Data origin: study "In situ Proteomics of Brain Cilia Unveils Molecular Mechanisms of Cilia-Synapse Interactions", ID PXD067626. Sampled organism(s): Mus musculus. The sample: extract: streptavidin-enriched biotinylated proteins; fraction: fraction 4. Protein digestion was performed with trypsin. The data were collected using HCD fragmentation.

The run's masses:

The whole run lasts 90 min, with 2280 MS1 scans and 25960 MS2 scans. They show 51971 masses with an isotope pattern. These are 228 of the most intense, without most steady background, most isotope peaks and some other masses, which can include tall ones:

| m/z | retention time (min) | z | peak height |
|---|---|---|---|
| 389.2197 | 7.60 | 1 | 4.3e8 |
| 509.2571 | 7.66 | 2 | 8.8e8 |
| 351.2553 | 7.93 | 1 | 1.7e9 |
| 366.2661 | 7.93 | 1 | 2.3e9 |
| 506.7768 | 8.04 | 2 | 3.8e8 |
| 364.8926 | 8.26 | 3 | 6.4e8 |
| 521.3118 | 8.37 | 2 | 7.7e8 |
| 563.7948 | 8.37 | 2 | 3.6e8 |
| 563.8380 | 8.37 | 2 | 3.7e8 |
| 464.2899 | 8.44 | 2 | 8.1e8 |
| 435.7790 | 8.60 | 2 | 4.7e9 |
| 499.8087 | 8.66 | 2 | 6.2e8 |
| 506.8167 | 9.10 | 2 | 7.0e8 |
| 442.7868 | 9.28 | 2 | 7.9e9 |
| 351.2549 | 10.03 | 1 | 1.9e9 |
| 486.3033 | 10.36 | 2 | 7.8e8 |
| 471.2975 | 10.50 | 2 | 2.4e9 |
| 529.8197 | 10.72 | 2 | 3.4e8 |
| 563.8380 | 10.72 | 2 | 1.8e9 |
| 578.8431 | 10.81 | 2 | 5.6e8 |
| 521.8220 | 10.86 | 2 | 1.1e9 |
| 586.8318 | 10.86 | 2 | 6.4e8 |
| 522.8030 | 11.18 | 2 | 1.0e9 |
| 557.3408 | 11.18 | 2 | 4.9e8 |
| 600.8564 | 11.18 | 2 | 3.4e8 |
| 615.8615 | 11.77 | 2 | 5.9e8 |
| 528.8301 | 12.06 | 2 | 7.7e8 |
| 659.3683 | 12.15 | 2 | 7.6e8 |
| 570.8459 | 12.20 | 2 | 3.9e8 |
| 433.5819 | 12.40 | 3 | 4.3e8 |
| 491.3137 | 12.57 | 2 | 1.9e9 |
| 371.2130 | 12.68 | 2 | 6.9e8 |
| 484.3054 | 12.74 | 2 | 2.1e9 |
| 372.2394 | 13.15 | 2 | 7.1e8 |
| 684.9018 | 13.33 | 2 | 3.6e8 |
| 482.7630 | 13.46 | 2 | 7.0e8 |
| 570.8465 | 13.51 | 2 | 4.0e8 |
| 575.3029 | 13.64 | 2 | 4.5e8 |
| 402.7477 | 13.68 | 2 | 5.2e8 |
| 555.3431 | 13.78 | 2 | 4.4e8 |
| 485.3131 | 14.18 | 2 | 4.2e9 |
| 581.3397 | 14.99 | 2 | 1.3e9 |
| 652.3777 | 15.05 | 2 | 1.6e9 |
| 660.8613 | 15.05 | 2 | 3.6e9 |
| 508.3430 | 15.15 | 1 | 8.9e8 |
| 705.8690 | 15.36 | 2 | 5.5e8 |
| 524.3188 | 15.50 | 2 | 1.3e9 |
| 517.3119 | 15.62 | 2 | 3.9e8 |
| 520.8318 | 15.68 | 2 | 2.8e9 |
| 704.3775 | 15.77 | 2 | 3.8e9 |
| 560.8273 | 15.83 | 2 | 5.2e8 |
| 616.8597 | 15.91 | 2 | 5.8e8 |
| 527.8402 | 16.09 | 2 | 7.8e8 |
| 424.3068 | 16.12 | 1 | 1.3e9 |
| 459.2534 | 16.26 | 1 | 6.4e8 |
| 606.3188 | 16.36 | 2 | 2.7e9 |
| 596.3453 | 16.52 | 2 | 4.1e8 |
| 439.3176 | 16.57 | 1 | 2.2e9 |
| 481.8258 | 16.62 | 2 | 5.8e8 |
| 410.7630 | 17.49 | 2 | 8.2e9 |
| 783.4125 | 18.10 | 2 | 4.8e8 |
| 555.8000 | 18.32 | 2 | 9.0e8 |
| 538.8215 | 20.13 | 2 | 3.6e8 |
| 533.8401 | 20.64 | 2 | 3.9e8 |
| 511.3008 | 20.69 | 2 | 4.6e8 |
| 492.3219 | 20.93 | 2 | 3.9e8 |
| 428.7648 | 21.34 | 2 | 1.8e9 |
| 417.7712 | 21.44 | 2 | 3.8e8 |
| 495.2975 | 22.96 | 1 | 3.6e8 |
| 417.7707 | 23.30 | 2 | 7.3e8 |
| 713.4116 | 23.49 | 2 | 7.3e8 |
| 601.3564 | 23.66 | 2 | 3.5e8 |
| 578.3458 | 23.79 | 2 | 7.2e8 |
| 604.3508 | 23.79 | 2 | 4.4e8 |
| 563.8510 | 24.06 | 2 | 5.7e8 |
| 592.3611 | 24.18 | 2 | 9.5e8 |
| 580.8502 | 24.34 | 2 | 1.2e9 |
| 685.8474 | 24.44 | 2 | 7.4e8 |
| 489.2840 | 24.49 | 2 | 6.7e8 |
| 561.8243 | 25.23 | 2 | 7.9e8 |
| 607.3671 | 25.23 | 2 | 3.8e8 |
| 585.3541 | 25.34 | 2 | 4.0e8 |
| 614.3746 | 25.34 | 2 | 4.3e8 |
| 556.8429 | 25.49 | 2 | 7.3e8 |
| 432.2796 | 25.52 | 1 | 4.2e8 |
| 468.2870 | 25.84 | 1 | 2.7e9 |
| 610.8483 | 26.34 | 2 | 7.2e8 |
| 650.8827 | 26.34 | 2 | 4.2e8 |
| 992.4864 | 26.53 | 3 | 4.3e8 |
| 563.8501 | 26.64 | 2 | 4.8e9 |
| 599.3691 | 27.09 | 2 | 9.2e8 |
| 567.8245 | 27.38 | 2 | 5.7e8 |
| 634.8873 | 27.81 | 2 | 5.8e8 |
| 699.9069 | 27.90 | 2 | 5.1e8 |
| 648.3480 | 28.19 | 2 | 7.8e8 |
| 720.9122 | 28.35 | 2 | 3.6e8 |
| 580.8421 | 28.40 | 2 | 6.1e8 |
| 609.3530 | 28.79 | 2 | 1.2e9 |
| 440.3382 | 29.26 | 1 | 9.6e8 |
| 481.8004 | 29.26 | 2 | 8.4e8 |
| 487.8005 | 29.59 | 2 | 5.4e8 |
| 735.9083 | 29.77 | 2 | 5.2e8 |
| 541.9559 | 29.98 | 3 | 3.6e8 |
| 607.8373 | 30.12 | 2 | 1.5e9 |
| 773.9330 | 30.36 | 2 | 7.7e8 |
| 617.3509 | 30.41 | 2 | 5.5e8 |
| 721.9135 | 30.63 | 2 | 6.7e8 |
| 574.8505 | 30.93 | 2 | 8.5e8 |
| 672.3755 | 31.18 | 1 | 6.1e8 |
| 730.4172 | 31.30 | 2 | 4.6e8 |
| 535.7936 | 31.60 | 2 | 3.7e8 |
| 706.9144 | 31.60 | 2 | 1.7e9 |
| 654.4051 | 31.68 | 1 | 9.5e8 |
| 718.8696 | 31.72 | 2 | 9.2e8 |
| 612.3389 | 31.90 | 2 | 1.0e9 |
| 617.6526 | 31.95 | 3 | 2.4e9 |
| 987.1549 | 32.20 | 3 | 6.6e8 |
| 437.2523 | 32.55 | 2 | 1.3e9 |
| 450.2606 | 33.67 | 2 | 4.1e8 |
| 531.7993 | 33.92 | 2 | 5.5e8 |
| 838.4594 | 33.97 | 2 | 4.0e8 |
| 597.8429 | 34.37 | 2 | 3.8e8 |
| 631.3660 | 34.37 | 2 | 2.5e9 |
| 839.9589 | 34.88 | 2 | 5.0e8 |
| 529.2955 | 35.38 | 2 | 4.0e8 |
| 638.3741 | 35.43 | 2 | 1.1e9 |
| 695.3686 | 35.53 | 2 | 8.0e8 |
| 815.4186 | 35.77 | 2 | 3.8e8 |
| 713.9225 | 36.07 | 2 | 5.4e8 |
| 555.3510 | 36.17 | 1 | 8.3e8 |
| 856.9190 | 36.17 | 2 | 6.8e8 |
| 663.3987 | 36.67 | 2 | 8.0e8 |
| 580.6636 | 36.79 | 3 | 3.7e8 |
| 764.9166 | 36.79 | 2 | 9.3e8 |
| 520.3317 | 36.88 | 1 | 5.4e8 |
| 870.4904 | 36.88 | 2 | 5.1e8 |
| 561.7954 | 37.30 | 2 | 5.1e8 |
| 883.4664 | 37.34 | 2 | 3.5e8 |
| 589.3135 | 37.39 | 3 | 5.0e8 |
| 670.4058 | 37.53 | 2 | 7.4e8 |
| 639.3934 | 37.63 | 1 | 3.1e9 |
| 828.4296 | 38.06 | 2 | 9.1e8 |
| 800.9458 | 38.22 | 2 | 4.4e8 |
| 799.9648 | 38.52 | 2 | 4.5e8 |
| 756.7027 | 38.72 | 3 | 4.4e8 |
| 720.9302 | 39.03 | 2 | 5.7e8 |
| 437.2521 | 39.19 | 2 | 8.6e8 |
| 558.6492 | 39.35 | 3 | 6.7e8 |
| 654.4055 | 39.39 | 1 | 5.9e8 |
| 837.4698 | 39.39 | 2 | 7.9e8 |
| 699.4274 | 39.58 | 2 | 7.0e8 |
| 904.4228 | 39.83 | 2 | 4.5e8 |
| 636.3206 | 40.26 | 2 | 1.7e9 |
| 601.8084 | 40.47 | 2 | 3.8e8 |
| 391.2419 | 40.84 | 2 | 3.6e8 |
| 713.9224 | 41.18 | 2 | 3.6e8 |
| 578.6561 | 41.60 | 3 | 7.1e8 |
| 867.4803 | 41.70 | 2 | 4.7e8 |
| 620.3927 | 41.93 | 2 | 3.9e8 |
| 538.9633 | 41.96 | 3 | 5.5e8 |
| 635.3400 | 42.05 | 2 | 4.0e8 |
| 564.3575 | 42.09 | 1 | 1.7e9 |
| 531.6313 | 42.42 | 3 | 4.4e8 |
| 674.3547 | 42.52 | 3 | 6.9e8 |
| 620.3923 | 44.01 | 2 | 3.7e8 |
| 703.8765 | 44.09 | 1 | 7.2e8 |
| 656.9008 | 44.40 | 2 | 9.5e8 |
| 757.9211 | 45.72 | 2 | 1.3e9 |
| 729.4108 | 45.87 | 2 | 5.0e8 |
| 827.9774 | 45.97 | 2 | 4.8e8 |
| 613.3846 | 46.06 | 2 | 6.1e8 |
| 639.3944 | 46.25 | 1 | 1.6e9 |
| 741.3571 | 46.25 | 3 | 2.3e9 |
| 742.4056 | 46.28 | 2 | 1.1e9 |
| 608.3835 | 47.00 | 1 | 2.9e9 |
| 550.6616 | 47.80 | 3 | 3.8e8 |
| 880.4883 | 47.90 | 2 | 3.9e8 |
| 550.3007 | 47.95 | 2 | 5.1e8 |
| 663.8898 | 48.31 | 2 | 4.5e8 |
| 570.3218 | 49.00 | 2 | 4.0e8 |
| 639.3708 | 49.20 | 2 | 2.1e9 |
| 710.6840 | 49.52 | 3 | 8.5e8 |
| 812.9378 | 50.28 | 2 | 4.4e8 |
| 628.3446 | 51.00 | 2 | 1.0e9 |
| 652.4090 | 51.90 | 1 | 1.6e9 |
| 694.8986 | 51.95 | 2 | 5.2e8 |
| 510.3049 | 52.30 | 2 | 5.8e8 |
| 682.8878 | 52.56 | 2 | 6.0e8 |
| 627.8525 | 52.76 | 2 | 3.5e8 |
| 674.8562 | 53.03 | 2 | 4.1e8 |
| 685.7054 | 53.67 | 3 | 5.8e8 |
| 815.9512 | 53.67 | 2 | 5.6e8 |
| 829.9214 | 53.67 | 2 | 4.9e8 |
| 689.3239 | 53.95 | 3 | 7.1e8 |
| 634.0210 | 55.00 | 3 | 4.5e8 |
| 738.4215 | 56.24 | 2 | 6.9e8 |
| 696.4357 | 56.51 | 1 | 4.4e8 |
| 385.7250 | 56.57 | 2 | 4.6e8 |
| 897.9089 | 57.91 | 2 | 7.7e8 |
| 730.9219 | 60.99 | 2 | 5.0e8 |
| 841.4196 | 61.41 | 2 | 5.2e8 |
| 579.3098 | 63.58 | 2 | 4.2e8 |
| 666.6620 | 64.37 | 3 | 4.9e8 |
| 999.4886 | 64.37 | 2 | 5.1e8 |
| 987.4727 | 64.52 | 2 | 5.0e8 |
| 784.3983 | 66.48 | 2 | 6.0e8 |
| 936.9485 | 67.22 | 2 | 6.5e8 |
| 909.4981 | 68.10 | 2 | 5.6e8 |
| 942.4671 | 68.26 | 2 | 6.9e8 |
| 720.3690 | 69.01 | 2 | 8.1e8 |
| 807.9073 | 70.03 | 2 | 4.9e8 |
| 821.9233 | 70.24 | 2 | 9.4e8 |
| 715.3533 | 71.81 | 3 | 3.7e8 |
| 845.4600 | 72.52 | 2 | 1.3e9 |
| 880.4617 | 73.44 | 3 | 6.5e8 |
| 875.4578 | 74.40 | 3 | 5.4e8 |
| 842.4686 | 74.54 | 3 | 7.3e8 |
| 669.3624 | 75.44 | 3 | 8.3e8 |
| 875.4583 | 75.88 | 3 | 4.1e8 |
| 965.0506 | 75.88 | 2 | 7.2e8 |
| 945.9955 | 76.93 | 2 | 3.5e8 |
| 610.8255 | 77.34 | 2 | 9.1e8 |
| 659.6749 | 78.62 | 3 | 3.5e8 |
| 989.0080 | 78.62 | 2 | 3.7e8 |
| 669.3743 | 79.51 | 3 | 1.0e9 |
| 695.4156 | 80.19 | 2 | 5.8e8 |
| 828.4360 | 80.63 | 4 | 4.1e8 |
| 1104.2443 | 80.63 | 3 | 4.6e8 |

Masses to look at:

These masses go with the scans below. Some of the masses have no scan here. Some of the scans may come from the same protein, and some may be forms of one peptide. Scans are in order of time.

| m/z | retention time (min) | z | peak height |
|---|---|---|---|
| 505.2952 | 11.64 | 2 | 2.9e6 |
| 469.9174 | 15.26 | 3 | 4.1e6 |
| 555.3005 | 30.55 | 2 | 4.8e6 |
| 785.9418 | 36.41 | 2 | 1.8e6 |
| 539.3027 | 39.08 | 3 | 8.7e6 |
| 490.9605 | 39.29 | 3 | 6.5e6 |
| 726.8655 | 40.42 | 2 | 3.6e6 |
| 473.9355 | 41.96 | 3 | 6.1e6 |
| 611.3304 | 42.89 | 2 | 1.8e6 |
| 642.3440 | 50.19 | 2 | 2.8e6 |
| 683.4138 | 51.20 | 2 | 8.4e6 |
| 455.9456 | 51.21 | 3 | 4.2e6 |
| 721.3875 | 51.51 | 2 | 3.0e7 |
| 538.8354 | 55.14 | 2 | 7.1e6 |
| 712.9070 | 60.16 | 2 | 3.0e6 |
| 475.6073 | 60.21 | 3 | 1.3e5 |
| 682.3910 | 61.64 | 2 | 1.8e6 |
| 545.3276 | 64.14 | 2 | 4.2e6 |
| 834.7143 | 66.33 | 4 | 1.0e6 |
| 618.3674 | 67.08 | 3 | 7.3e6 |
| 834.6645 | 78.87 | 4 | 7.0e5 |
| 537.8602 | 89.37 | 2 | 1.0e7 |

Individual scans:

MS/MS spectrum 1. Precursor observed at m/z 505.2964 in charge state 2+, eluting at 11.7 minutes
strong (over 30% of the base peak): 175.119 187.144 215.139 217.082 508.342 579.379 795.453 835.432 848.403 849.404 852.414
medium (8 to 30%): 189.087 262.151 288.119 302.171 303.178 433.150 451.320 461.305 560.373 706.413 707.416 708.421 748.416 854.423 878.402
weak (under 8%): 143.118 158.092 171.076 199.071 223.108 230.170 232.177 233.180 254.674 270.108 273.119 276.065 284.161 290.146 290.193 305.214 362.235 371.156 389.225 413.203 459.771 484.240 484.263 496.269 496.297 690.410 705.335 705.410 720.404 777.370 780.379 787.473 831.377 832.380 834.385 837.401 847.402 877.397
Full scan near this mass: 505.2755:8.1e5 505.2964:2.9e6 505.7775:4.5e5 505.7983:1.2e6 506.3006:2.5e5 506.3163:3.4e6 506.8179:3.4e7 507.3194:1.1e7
Ion assignments: 451.320 -> y1 +K(tmtpro); 508.342 -> y2 +G; 579.379 -> y3 +A; 708.421 -> y4 +E; 795.453 -> y5 +S; 215.139 -> b2 +TL; 302.171 -> b3 +S; 690.410 -> y4-H2O; 389.225 -> y5-H2O++; 284.161 -> b3-H2O; 413.203 -> b4-H2O; 484.240 -> b5-H2O; 187.144 -> a2; 270.108 -> int. SEA-H2O; 288.119 -> int. SEA; 305.214 -> whole tag
Peptide matches: {"TLSEAGK(tmtpro)": "99%"}
From: Plastin-3 (Pls3, Q99K51)

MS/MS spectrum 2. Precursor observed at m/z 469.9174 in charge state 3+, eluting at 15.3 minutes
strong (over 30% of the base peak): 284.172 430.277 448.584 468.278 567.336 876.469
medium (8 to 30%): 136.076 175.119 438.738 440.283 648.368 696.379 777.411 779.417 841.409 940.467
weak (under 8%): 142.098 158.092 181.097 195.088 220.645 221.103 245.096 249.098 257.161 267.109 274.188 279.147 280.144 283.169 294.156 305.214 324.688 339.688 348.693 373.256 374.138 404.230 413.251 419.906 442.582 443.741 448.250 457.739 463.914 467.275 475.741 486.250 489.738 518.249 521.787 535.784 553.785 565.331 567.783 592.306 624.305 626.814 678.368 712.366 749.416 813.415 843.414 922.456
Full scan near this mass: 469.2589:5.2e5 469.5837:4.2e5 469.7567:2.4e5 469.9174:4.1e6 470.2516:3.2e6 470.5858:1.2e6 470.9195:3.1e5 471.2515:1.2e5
Ion assignments: 175.119 -> y1 +R; 274.188 -> y2 +V; 373.256 -> y3 +V; 430.277 -> y4 +G; 567.336 -> y5 +H; 284.172 -> y5++; 696.379 -> y6 +E; 348.693 -> y6++; 843.414 -> y7 +M(ox); 940.467 -> y8 +P; 468.278 -> b1 +(tmtpro)-Y; 565.331 -> b2 +P; 712.366 -> b3 +M(ox); 841.409 -> b4 +E; 489.738 -> b5++ +H; 518.249 -> b6++ +G; 567.783 -> b7++ +V; 158.092 -> y1-NH3; 257.161 -> y2-NH3; 413.251 -> y4-NH3; 678.368 -> y6-H2O; 339.688 -> y6-H2O++; 779.417 -> y7-CH4SO; 876.469 -> y8-CH4SO; 922.456 -> y8-H2O; 648.368 -> b3-CH4SO; 777.411 -> b4-CH4SO; 440.283 -> a1; 813.415 -> a4; 448.584 -> prec-CH4SO+++; 463.914 -> prec-H2O+++; 195.088 -> int. HG; 245.096 -> int. PM(ox); 249.098 -> int. EH-H2O; 267.109 -> int. EH; 294.156 -> int. HGV; 374.138 -> int. PM(ox)E; 136.076 -> imm Y; 305.214 -> whole tag
Peptide matches: {"(tmtpro)-YPM(ox)EHGVVR": "99%"}
From: Beta-centractin (Actr1b, Q8R5C5)

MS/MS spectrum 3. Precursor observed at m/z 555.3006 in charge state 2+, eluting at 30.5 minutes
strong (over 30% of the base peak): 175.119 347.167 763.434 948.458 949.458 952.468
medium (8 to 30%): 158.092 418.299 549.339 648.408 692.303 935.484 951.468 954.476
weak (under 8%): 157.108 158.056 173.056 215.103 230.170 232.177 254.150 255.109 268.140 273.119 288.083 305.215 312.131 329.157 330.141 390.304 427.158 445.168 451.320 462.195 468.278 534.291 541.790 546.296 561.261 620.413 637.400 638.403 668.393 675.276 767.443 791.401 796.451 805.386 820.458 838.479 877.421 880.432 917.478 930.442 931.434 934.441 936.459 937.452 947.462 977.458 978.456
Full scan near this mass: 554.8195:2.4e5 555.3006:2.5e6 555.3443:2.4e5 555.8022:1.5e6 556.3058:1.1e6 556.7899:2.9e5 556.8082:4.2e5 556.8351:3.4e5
Ion assignments: 175.119 -> y1 +R; 347.167 -> y3 +GD; 462.195 -> y4 +D; 561.261 -> y5 +V; 692.303 -> y6 +M; 418.299 -> b1 +(tmtpro)-L; 549.339 -> b2 +M; 648.408 -> b3 +V; 763.434 -> b4 +D; 820.458 -> b5 +G; 935.484 -> b6 +D; 157.108 -> y1-H2O; 158.092 -> y1-NH3; 273.119 -> y2-NH3; 329.157 -> y3-H2O; 330.141 -> y3-NH3; 445.168 -> y4-NH3; 675.276 -> y6-NH3; 917.478 -> b6-H2O; 390.304 -> a1; 620.413 -> a3; 546.296 -> prec-H2O++; 173.056 -> int. DG; 215.103 -> int. VD; 288.083 -> int. DGD; 305.215 -> whole tag
Peptide matches: {"(tmtpro)-LMVDGDR": "99%"}
From: Plastin-3 (Pls3, Q99K51)

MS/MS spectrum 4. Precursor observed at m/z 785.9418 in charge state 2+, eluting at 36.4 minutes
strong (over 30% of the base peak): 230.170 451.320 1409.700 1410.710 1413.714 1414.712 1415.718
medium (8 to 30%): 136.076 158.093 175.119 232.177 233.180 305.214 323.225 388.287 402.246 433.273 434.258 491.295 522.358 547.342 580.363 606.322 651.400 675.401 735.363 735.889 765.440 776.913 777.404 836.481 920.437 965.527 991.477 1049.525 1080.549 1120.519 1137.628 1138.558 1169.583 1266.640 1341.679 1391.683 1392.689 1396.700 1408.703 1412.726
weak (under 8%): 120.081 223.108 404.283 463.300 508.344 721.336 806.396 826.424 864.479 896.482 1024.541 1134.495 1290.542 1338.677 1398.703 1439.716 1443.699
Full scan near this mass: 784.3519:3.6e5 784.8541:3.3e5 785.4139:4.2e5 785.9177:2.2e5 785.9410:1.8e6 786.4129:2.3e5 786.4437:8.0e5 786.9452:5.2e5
Ion assignments: 451.320 -> y1 +K(tmtpro); 522.358 -> y2 +A; 651.400 -> y3 +E; 765.440 -> y4 +N; 896.482 -> y5 +M; 1024.541 -> y6 +Q; 1137.628 -> y7 +I; 434.258 -> b1 +(tmtpro)-E; 547.342 -> b2 +I; 675.401 -> b3 +Q; 1049.525 -> b6 +MNE; 305.214 -> whole tag
Peptide matches: {"(tmtpro)-EIQMNEAK(tmtpro)": "99%"}
From: Autophagy-related protein 16-1 (Atg16l1, Q8C0J2)

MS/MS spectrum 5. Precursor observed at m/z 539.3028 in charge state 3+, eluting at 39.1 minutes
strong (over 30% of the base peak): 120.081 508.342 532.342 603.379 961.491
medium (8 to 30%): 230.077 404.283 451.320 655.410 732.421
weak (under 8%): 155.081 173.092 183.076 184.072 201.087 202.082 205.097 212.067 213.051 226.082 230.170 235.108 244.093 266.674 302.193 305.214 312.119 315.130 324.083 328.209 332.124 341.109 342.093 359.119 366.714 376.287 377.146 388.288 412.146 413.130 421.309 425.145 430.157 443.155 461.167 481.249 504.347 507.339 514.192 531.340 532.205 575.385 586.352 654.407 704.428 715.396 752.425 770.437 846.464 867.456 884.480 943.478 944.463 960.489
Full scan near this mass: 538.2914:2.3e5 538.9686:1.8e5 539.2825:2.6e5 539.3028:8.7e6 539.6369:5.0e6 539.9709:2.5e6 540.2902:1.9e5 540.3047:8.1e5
Ion assignments: 451.320 -> y1 +K(tmtpro); 508.342 -> y2 +G; 655.410 -> y3 +F; 328.209 -> y3++; 770.437 -> y4 +D; 884.480 -> y5 +N; 404.283 -> b1 +(tmtpro)-V; 532.342 -> b2 +Q; 603.379 -> b3 +A; 732.421 -> b4 +E; 846.464 -> b5 +N; 961.491 -> b6 +D; 752.425 -> y4-H2O; 867.456 -> y5-NH3; 586.352 -> b3-NH3; 715.396 -> b4-NH3; 943.478 -> b6-H2O; 944.463 -> b6-NH3; 376.287 -> a1; 504.347 -> a2; 575.385 -> a3; 704.428 -> a4; 173.092 -> int. AE-CO; 183.076 -> int. AE-H2O; 201.087 -> int. AE; 202.082 -> int. ND-CO; 205.097 -> int. FG; 226.082 -> int. EN-H2O; 230.077 -> int. ND; 244.093 -> int. EN; 315.130 -> int. AEN; 341.109 -> int. END-H2O; 359.119 -> int. END; 377.146 -> int. NDF; 430.157 -> int. AEND; 120.081 -> imm F; 305.214 -> whole tag
Peptide matches: {"(tmtpro)-VQAENDFGK(tmtpro)": "99%"}
From: Neurofascin (Nfasc, Q810U3)

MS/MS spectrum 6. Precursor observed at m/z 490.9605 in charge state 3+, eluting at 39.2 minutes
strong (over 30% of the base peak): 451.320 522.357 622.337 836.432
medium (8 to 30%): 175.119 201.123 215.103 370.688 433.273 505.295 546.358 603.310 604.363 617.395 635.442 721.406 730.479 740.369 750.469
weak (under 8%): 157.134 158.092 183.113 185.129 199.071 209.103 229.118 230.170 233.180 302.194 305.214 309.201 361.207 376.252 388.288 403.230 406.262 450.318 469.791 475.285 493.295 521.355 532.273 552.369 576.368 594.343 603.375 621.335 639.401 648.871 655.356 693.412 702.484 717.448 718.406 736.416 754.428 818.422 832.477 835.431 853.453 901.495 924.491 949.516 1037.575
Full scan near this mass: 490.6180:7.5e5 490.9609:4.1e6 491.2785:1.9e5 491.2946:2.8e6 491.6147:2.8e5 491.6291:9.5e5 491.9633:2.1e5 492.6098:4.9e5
Ion assignments: 451.320 -> y1 +K(tmtpro); 522.357 -> y2 +A; 635.442 -> y3 +L; 750.469 -> y4 +D; 406.262 -> b1 +(tmtpro)-T; 493.295 -> b2 +S; 622.337 -> b3 +E; 721.406 -> b4 +V; 836.432 -> b5 +D; 949.516 -> b6 +L; 475.285 -> b2-H2O; 818.422 -> b5-H2O; 594.343 -> a3; 693.412 -> a4; 157.134 -> int. LA-CO; 185.129 -> int. LA; 201.123 -> int. EV-CO; 215.103 -> int. VD; 229.118 -> int. EV; 305.214 -> whole tag
Peptide matches: {"(tmtpro)-TSEVDLAK(tmtpro)": "99%"}
From: Programmed cell death 6-interacting protein (Pdcd6ip, Q9WU78)

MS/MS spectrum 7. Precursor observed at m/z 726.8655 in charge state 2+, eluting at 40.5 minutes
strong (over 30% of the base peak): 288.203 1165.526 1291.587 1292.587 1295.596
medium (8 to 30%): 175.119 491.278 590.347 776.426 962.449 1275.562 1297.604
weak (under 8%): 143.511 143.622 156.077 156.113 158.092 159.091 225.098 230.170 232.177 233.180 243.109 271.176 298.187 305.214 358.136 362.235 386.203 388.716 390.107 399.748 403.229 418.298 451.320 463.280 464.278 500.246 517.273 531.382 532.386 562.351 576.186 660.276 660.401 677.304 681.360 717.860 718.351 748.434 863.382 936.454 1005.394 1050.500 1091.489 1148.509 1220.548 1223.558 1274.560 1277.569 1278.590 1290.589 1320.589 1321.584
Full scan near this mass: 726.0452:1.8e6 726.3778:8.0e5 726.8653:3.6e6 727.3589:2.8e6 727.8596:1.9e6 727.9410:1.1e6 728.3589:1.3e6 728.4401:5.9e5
Ion assignments: 175.119 -> y1 +R; 288.203 -> y2 +I; 403.229 -> y3 +D; 517.273 -> y4 +N; 677.304 -> y5 +C(cam); 863.382 -> y6 +W; 962.449 -> y7 +V; 1091.489 -> y8 +E; 362.235 -> b1 +(tmtpro)-G; 491.278 -> b2 +E; 590.347 -> b3 +V; 776.426 -> b4 +W; 936.454 -> b5 +C(cam); 1050.500 -> b6 +N; 1165.526 -> b7 +D; 158.092 -> y1-NH3; 271.176 -> y2-NH3; 386.203 -> y3-NH3; 500.246 -> y4-NH3; 660.276 -> y5-NH3; 1148.509 -> b7-NH3; 463.280 -> a2; 562.351 -> a3; 748.434 -> a4; 717.860 -> prec-H2O++; 718.351 -> prec-NH3++; 390.107 -> int. C(cam)ND; 576.186 -> int. WC(cam)ND; 159.091 -> imm W; 305.214 -> whole tag
Peptide matches: {"(tmtpro)-GEVWC(cam)NDIR": "99%"}
From: Mitochondrial intermediate peptidase (Mipep, A6H611)

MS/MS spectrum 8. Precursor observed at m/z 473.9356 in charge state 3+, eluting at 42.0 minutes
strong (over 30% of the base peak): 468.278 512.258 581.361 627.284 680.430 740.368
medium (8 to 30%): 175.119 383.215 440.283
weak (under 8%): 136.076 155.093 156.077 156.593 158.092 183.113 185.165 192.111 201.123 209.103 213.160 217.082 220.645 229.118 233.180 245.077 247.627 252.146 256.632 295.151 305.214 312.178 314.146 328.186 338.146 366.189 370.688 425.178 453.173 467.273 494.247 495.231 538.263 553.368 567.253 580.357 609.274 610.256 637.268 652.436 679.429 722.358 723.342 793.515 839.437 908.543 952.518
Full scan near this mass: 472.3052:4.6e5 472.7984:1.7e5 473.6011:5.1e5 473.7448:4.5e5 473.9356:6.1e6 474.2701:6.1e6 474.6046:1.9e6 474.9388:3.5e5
Ion assignments: 175.119 -> y1 +R; 312.178 -> y2 +H; 156.593 -> y2++; 383.215 -> y3 +A; 192.111 -> y3++; 512.258 -> y4 +E; 256.632 -> y4++; 627.284 -> y5 +D; 314.146 -> y5++; 740.368 -> y6 +I; 370.688 -> y6++; 839.437 -> y7 +V; 952.518 -> y8 +L; 468.278 -> b1 +(tmtpro)-Y; 581.361 -> b2 +L; 680.430 -> b3 +V; 793.515 -> b4 +I; 908.543 -> b5 +D; 158.092 -> y1-NH3; 295.151 -> y2-NH3; 366.189 -> y3-NH3; 494.247 -> y4-H2O; 495.231 -> y4-NH3; 247.627 -> y4-H2O++; 609.274 -> y5-H2O; 610.256 -> y5-NH3; 722.358 -> y6-H2O; 723.342 -> y6-NH3; 440.283 -> a1; 553.368 -> a2; 652.436 -> a3; 185.165 -> int. LV-CO; 201.123 -> int. ID-CO; 209.103 -> int. AH; 213.160 -> int. LV; 217.082 -> int. DE-CO; 229.118 -> int. ID; 245.077 -> int. DE; 328.186 -> int. VID; 338.146 -> int. EAH; 453.173 -> int. DEAH; 136.076 -> imm Y; 305.214 -> whole tag
Peptide matches: {"(tmtpro)-YLVIDEAHR": "99%"}
From: SWI/SNF-related matrix-associated actin-dependent regulator of chromatin subfamily A member 5 (Smarca5, Q91ZW3) (or a close relative)

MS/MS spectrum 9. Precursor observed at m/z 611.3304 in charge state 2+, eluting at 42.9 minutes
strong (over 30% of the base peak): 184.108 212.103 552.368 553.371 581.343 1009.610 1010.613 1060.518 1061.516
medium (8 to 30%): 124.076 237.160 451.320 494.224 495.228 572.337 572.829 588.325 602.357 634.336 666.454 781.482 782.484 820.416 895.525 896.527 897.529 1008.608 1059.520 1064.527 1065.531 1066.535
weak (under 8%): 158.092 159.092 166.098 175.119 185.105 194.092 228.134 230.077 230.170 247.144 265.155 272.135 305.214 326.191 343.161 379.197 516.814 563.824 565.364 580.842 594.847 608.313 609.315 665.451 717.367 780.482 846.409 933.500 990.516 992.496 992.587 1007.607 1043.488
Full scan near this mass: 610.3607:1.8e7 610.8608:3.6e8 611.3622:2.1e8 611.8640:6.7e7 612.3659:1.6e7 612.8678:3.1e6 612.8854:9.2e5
Ion assignments: 175.119 -> y1 +R; 588.325 -> y5; 717.367 -> y6 +E; 846.409 -> y7 +E; 634.336 -> b3 +(tmtpro)-AEE; 820.416 -> b4 +W; 933.500 -> b5 +L; 990.516 -> b6 +G; 158.092 -> y1-NH3; 272.135 -> y3-NH3; 159.092 -> imm W; 305.214 -> whole tag
Peptide matches: {"(tmtpro)-AEEWLGGR": "90%"}
From: Coronin-1A (Coro1a, O89053)

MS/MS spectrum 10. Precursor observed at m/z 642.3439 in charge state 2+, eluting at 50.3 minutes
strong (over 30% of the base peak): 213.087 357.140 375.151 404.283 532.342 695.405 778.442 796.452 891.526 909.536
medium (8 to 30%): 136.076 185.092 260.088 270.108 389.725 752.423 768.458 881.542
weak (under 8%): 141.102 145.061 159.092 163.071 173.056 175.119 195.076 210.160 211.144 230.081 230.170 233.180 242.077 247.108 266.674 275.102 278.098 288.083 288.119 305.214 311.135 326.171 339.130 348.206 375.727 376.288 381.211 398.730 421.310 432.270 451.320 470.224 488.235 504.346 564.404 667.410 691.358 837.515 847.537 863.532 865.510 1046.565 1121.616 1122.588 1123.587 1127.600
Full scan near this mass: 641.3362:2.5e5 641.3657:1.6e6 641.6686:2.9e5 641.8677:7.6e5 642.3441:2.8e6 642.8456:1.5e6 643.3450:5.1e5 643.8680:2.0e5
Ion assignments: 163.071 -> y2 +GS; 278.098 -> y3 +D; 375.151 -> y4 +P; 488.235 -> y5 +L; 404.283 -> b1 +(tmtpro)-V; 532.342 -> b2 +Q; 695.405 -> b3 +Y; 796.452 -> b4 +T; 909.536 -> b5 +L; 1121.616 -> b7 +PD; 145.061 -> y2-H2O; 260.088 -> y3-H2O; 357.140 -> y4-H2O; 470.224 -> y5-H2O; 778.442 -> b4-H2O; 891.526 -> b5-H2O; 376.288 -> a1; 504.346 -> a2; 667.410 -> a3; 768.458 -> a4; 881.542 -> a5; 173.056 -> int. DG; 185.092 -> int. PD-CO; 211.144 -> int. LP; 213.087 -> int. PD; 270.108 -> int. PDG; 326.171 -> int. LPD; 136.076 -> imm Y; 305.214 -> whole tag
Peptide matches: {"(tmtpro)-VQYTLPDGS": "99%"}
From: Beta-centractin (Actr1b, Q8R5C5)

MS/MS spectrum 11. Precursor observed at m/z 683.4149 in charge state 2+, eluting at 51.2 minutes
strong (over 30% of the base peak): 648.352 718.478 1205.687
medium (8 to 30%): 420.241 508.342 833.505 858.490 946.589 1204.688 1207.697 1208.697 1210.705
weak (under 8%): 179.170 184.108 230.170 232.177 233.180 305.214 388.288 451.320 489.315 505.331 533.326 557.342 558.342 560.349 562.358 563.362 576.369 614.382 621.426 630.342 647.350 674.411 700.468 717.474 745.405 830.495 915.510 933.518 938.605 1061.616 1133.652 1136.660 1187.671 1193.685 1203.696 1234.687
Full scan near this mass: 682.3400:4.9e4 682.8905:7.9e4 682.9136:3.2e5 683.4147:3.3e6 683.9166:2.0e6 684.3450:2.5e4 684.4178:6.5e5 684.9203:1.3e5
Ion assignments: 451.320 -> y1 +K(tmtpro); 508.342 -> y2 +G; 621.426 -> y3 +I; 718.478 -> y4 +P; 833.505 -> y5 +D; 946.589 -> y6 +L; 420.241 -> b1 +(tmtpro)-D; 533.326 -> b2 +L; 648.352 -> b3 +D; 745.405 -> b4 +P; 858.490 -> b5 +I; 915.510 -> b6 +G; 700.468 -> y4-H2O; 630.342 -> b3-H2O; 505.331 -> a2; 830.495 -> a5; 674.411 -> prec-H2O++; 305.214 -> whole tag
Peptide matches: {"(tmtpro)-DLDPIGK(tmtpro)": "99%"}
From: Programmed cell death 6-interacting protein (Pdcd6ip, Q9WU78)

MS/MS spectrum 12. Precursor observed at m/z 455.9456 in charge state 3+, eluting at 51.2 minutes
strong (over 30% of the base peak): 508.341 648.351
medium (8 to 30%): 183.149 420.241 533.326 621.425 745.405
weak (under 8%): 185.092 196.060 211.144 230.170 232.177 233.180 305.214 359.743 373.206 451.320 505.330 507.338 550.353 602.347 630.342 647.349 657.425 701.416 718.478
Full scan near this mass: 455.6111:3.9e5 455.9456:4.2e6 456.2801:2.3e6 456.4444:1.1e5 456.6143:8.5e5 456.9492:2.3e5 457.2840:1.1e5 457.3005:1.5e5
Same neutral mass as scan 11, in a different charge state and at about the same time. The peaks in common include that scan's b1, b2, b3, b4, y1, y2, y3 and y4.
Ion assignments: 451.320 -> y1 +K(tmtpro); 508.341 -> y2 +G; 621.425 -> y3 +I; 718.478 -> y4 +P; 359.743 -> y4++; 420.241 -> b1 +(tmtpro)-D; 533.326 -> b2 +L; 648.351 -> b3 +D; 745.405 -> b4 +P; 630.342 -> b3-H2O; 505.330 -> a2; 183.149 -> int. PI-CO; 211.144 -> int. PI; 305.214 -> whole tag
Peptide matches: {"(tmtpro)-DLDPIGK(tmtpro)": "99%"}
From: Programmed cell death 6-interacting protein (Pdcd6ip, Q9WU78)

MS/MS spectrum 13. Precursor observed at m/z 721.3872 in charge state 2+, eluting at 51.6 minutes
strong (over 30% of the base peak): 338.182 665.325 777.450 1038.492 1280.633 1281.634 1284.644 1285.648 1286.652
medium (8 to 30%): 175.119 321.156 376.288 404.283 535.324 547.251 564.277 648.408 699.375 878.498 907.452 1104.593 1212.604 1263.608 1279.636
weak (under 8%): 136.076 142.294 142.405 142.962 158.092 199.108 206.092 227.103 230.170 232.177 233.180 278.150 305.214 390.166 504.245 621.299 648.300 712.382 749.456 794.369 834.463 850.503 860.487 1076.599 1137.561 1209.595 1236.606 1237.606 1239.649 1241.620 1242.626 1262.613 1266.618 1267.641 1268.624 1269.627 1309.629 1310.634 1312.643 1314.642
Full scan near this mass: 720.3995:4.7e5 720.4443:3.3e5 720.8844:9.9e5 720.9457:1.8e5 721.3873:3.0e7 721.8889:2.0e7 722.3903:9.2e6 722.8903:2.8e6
Ion assignments: 175.119 -> y1 +R; 338.182 -> y2 +Y; 564.277 -> y4 +PE; 665.325 -> y5 +T; 794.369 -> y6 +E; 907.452 -> y7 +L; 1038.492 -> y8 +M; 404.283 -> b1 +(tmtpro)-V; 535.324 -> b2 +M; 648.408 -> b3 +L; 777.450 -> b4 +E; 878.498 -> b5 +T; 1104.593 -> b7 +PE; 158.092 -> y1-NH3; 321.156 -> y2-NH3; 547.251 -> y4-NH3; 648.300 -> y5-NH3; 860.487 -> b5-H2O; 376.288 -> a1; 749.456 -> a4; 850.503 -> a5; 1076.599 -> a7; 712.382 -> prec-H2O++; 199.108 -> int. TP; 227.103 -> int. PE; 390.166 -> int. PEY; 136.076 -> imm Y; 305.214 -> whole tag
Peptide matches: {"(tmtpro)-VMLETPEYR": "99%"}
From: CYFIP-related Rac1 interactor B (Cyrib, Q921M7) (or a close relative)

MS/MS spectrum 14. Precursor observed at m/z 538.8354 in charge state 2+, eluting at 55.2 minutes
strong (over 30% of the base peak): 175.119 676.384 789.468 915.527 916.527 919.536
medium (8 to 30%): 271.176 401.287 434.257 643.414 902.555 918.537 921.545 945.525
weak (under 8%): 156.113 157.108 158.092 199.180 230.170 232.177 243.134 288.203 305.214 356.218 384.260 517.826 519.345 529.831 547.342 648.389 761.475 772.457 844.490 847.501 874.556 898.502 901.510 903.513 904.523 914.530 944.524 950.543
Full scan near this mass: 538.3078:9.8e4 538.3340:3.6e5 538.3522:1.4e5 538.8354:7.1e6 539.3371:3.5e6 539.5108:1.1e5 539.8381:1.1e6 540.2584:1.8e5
Ion assignments: no assignments
Peptide matches: none found

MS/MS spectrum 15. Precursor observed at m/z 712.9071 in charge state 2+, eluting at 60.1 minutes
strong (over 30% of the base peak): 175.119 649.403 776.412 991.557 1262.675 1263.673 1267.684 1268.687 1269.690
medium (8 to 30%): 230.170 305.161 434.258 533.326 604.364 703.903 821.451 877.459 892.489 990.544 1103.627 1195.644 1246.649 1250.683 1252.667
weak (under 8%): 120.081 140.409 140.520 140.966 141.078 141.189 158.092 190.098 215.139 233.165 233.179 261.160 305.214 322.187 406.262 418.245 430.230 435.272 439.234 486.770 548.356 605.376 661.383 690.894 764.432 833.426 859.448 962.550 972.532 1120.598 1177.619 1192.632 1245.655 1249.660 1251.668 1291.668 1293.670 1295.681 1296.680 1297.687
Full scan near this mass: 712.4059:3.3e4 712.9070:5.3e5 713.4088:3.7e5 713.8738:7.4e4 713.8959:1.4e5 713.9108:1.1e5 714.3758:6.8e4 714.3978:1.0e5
Ion assignments: 175.119 -> y1 +R; 322.187 -> y2 +F; 435.272 -> y3 +I; 548.356 -> y4 +I; 649.403 -> y5 +T; 764.432 -> y6 +D; 821.451 -> y7 +G; 892.489 -> y8 +A; 991.557 -> y9 +V; 434.258 -> b1 +(tmtpro)-E; 533.326 -> b2 +V; 604.364 -> b3 +A; 661.383 -> b4 +G; 776.412 -> b5 +D; 877.459 -> b6 +T; 990.544 -> b7 +I; 1103.627 -> b8 +I; 158.092 -> y1-NH3; 305.161 -> y2-NH3; 418.245 -> y3-NH3; 859.448 -> b6-H2O; 972.532 -> b7-H2O; 406.262 -> a1; 962.550 -> a7; 703.903 -> prec-H2O++; 215.139 -> int. TI; 233.165 -> int. IF-CO; 261.160 -> int. IF; 120.081 -> imm F; 305.214 -> whole tag
Peptide matches: {"(tmtpro)-EVAGDTIIFR": "99%"}
From: Neurofascin (Nfasc, Q810U3)

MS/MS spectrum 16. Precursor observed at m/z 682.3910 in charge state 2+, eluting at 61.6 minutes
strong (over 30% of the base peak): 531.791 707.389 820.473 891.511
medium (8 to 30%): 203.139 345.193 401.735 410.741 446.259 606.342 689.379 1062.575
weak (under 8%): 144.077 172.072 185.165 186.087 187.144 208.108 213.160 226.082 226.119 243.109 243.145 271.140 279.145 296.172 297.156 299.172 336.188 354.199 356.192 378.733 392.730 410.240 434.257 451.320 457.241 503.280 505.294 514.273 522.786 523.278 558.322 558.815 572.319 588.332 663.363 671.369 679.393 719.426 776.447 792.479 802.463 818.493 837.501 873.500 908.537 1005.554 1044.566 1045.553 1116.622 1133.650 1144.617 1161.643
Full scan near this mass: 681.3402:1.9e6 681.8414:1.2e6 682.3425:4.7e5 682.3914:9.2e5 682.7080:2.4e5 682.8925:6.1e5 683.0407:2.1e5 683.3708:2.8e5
Ion assignments: 203.139 -> y2 +LA; 434.257 -> b1 +(tmtpro)-E; 505.294 -> b2 +A; 606.342 -> b3 +T; 707.389 -> b4 +T; 820.473 -> b5 +L; 891.511 -> b6 +A; 1005.554 -> b7 +N; 1062.575 -> b8 +G; 1161.643 -> b9 +V; 588.332 -> b3-H2O; 689.379 -> b4-H2O; 802.463 -> b5-H2O; 873.500 -> b6-H2O; 1044.566 -> b8-H2O; 1045.553 -> b8-NH3; 1144.617 -> b9-NH3; 679.393 -> a4; 792.479 -> a5; 1133.650 -> a9; 144.077 -> int. NG-CO; 172.072 -> int. NG; 185.165 -> int. VL-CO; 186.087 -> int. AN; 213.160 -> int. VL; 243.109 -> int. ANG; 271.140 -> int. NGV; 299.172 -> int. LAN; 356.192 -> int. LANG
Peptide matches: {"(tmtpro)-EATTLANGVLA": "99%"}
From: Programmed cell death 6-interacting protein (Pdcd6ip, Q9WU78)

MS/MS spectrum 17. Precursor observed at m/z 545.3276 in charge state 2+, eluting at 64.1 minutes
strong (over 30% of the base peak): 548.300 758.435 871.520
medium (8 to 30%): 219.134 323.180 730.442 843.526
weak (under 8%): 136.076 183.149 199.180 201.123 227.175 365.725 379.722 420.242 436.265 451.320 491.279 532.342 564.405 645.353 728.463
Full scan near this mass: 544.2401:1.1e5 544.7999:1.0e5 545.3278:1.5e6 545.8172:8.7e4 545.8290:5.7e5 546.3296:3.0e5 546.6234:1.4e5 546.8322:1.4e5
Ion assignments: 219.134 -> y2 +IS; 420.242 -> b1 +(tmtpro)-D; 491.279 -> b2 +A; 548.300 -> b3 +G; 645.353 -> b4 +P; 758.435 -> b5 +L; 871.520 -> b6 +L; 201.123 -> y2-H2O; 730.442 -> a5; 843.526 -> a6; 199.180 -> int. LL-CO; 227.175 -> int. LL
Peptide matches: {"(tmtpro)-DAGPLLIS": "99%"}
From: Coronin-1A (Coro1a, O89053)

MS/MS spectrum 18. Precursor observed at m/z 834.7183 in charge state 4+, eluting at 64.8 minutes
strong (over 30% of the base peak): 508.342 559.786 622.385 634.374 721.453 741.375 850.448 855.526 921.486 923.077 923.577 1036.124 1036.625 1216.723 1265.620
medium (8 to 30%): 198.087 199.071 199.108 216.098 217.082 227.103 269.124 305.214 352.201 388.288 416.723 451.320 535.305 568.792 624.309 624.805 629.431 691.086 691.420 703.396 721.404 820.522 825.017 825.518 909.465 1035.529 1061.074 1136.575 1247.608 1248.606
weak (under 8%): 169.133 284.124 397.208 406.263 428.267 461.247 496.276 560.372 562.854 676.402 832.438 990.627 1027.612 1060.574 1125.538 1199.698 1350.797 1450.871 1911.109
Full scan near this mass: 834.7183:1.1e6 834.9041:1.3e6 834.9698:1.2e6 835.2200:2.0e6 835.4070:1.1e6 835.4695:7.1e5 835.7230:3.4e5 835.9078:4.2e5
Ion assignments: 451.320 -> y1 +K(tmtpro); 508.342 -> y2 +G; 622.385 -> y3 +N; 721.453 -> y4 +V; 820.522 -> y5 +V; 990.627 -> y7 +GL; 1216.723 -> y9 +PE; 825.017 -> y10++ +K(tmtpro); 923.077 -> y12++ +PV; 1036.124 -> y14++ +PE; 691.086 -> y14+++; 406.263 -> b1 +(tmtpro)-T; 535.305 -> b2 +E; 634.374 -> b3 +V; 721.404 -> b4 +S; 850.448 -> b5 +E; 921.486 -> b6 +A; 1035.529 -> b7 +N; 1136.575 -> b8 +T; 1265.620 -> b9 +E; 1060.574 -> b14++; 1199.698 -> y9-NH3; 1027.612 -> y14-NH3++; 703.396 -> b4-H2O; 832.438 -> b5-H2O; 1247.608 -> b9-H2O; 198.087 -> int. NT-H2O; 199.071 -> int. SE-H2O; 199.108 -> int. EP-CO; 216.098 -> int. NT; 217.082 -> int. SE; 227.103 -> int. EP; 284.124 -> int. PEG; 397.208 -> int. PEGL; 496.276 -> int. PEGLV; 629.431 -> int. PVK(tmtpro); 855.526 -> int. PEPVK(tmtpro); 305.214 -> whole tag; 691.420 -> y14+++ isotope; 825.518 -> y10++ isotope; 923.577 -> y12++ isotope; 1036.625 -> y14++ isotope; 1061.074 -> b14++ isotope; 1248.606 -> b9-H2O isotope
Peptide matches: {"(tmtpro)-TEVSEANTEPEPVK(tmtpro)PEGLVVNGK(tmtpro)": "99%"}
From: Beta-adducin (Add2, Q9QYB8)

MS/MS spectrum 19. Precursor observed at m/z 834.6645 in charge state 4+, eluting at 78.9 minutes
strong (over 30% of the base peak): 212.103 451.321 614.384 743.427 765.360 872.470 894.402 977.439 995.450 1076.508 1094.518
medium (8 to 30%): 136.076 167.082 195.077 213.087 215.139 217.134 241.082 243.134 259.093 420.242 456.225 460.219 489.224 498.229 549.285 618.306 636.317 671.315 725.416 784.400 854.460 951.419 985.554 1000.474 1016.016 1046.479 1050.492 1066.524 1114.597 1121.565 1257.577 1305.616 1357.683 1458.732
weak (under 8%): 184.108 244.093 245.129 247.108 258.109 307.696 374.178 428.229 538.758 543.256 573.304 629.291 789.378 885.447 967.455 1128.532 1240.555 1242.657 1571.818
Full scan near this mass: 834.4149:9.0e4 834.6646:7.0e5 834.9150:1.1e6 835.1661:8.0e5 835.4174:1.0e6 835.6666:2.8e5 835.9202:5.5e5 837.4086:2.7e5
Ion assignments: 451.321 -> y1 +K(tmtpro); 614.384 -> y2 +Y; 307.696 -> y2++; 743.427 -> y3 +E; 872.470 -> y4 +E; 985.554 -> y5 +L; 1114.597 -> y6 +E; 1242.657 -> y7 +Q; 1357.683 -> y8 +D; 1458.732 -> y9 +T; 1571.818 -> y10 +L; 1016.016 -> y14++; 1121.565 -> y16++ +PN; 420.242 -> b1 +(tmtpro)-D; 549.285 -> b2 +E; 636.317 -> b3 +S; 765.360 -> b4 +E; 894.402 -> b5 +E; 995.450 -> b6 +T; 1094.518 -> b7 +V; 1305.616 -> b9 +PN; 725.416 -> y3-H2O; 854.460 -> y4-H2O; 428.229 -> y4-NH3++; 885.447 -> y12-NH3++; 618.306 -> b3-H2O; 977.439 -> b6-H2O; 1076.508 -> b7-H2O; 967.455 -> a6; 1066.524 -> a7; 184.108 -> int. PN-CO; 212.103 -> int. PN; 215.139 -> int. LT; 217.134 -> int. PF-CO; 241.082 -> int. EE-H2O; 243.134 -> int. EL; 244.093 -> int. DQ; 245.129 -> int. PF; 258.109 -> int. QE; 259.093 -> int. EE; 456.225 -> int. PNPF; 460.219 -> int. PFSQ; 543.256 -> int. PNPFS; 573.304 -> int. PFSQL; 671.315 -> int. PNPFSQ; 136.076 -> imm Y
Peptide matches: {"(tmtpro)-DESEETVPNPFSQLTDQELEEYK(tmtpro)": "99%"}
From: Beta-adducin (Add2, Q9QYB8)

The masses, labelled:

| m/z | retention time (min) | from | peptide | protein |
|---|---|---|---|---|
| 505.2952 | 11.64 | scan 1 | TLSEAGK(tmtpro) | Pls3 |
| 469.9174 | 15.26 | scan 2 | (tmtpro)-YPM(ox)EHGVVR | Actr1b |
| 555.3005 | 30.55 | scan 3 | (tmtpro)-LMVDGDR | Pls3 |
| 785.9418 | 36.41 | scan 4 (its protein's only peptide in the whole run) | (tmtpro)-EIQMNEAK(tmtpro) | Atg16l1 (rests on one peptide) |
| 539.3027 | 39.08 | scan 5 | (tmtpro)-VQAENDFGK(tmtpro) | Nfasc |
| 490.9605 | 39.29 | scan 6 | (tmtpro)-TSEVDLAK(tmtpro) | Pdcd6ip |
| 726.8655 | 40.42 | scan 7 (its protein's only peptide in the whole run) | (tmtpro)-GEVWC(cam)NDIR | Mipep (rests on one peptide) |
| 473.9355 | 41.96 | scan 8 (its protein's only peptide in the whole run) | (tmtpro)-YLVIDEAHR | Smarca5 (or a close relative) (rests on one peptide) |
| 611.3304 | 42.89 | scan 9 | (tmtpro)-AEEWLGGR | Coro1a |
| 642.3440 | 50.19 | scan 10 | (tmtpro)-VQYTLPDGS | Actr1b |
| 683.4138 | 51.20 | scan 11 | (tmtpro)-DLDPIGK(tmtpro) | Pdcd6ip |
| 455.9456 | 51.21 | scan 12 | (tmtpro)-DLDPIGK(tmtpro) | Pdcd6ip |
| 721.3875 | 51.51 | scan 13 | (tmtpro)-VMLETPEYR | Cyrib (or a close relative) |
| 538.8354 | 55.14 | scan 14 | unknown | - |
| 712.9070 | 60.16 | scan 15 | (tmtpro)-EVAGDTIIFR | Nfasc |
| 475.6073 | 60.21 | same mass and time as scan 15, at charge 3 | (tmtpro)-EVAGDTIIFR | Nfasc |
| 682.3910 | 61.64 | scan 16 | (tmtpro)-EATTLANGVLA | Pdcd6ip |
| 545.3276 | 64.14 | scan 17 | (tmtpro)-DAGPLLIS | Coro1a |
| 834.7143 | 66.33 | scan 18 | (tmtpro)-TEVSEANTEPEPVK(tmtpro)PEGLVVNGK(tmtpro) | Add2 |
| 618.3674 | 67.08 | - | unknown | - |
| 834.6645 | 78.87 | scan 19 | (tmtpro)-DESEETVPNPFSQLTDQELEEYK(tmtpro) | Add2 |
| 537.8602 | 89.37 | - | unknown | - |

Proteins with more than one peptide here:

- Scans 1 and 3: 2 peptides of Plastin-3 (Pls3, Q99K51). These scans cover residues 60-66 and 531-537 of its 630 residues.
- Scans 2 and 10: 2 peptides of Beta-centractin (Actr1b, Q8R5C5). These scans cover residues 73-81 and 239-247 of its 376 residues.
- Scans 5 and 15: 2 peptides of Neurofascin (Nfasc, Q810U3). These scans cover residues 387-396 and 801-809 of its 1240 residues.
- Scans 6, 11, 12 and 16: 3 peptides of Programmed cell death 6-interacting protein (Pdcd6ip, Q9WU78). These scans cover residues 12-19, 328-334 and 387-397 of its 869 residues.
- Scans 9 and 17: 2 peptides of Coronin-1A (Coro1a, O89053). These scans cover residues 376-391 of its 461 residues.
- Scans 18 and 19: 2 peptides of Beta-adducin (Add2, Q9QYB8). These scans cover residues 547-569 and 629-651 of its 725 residues.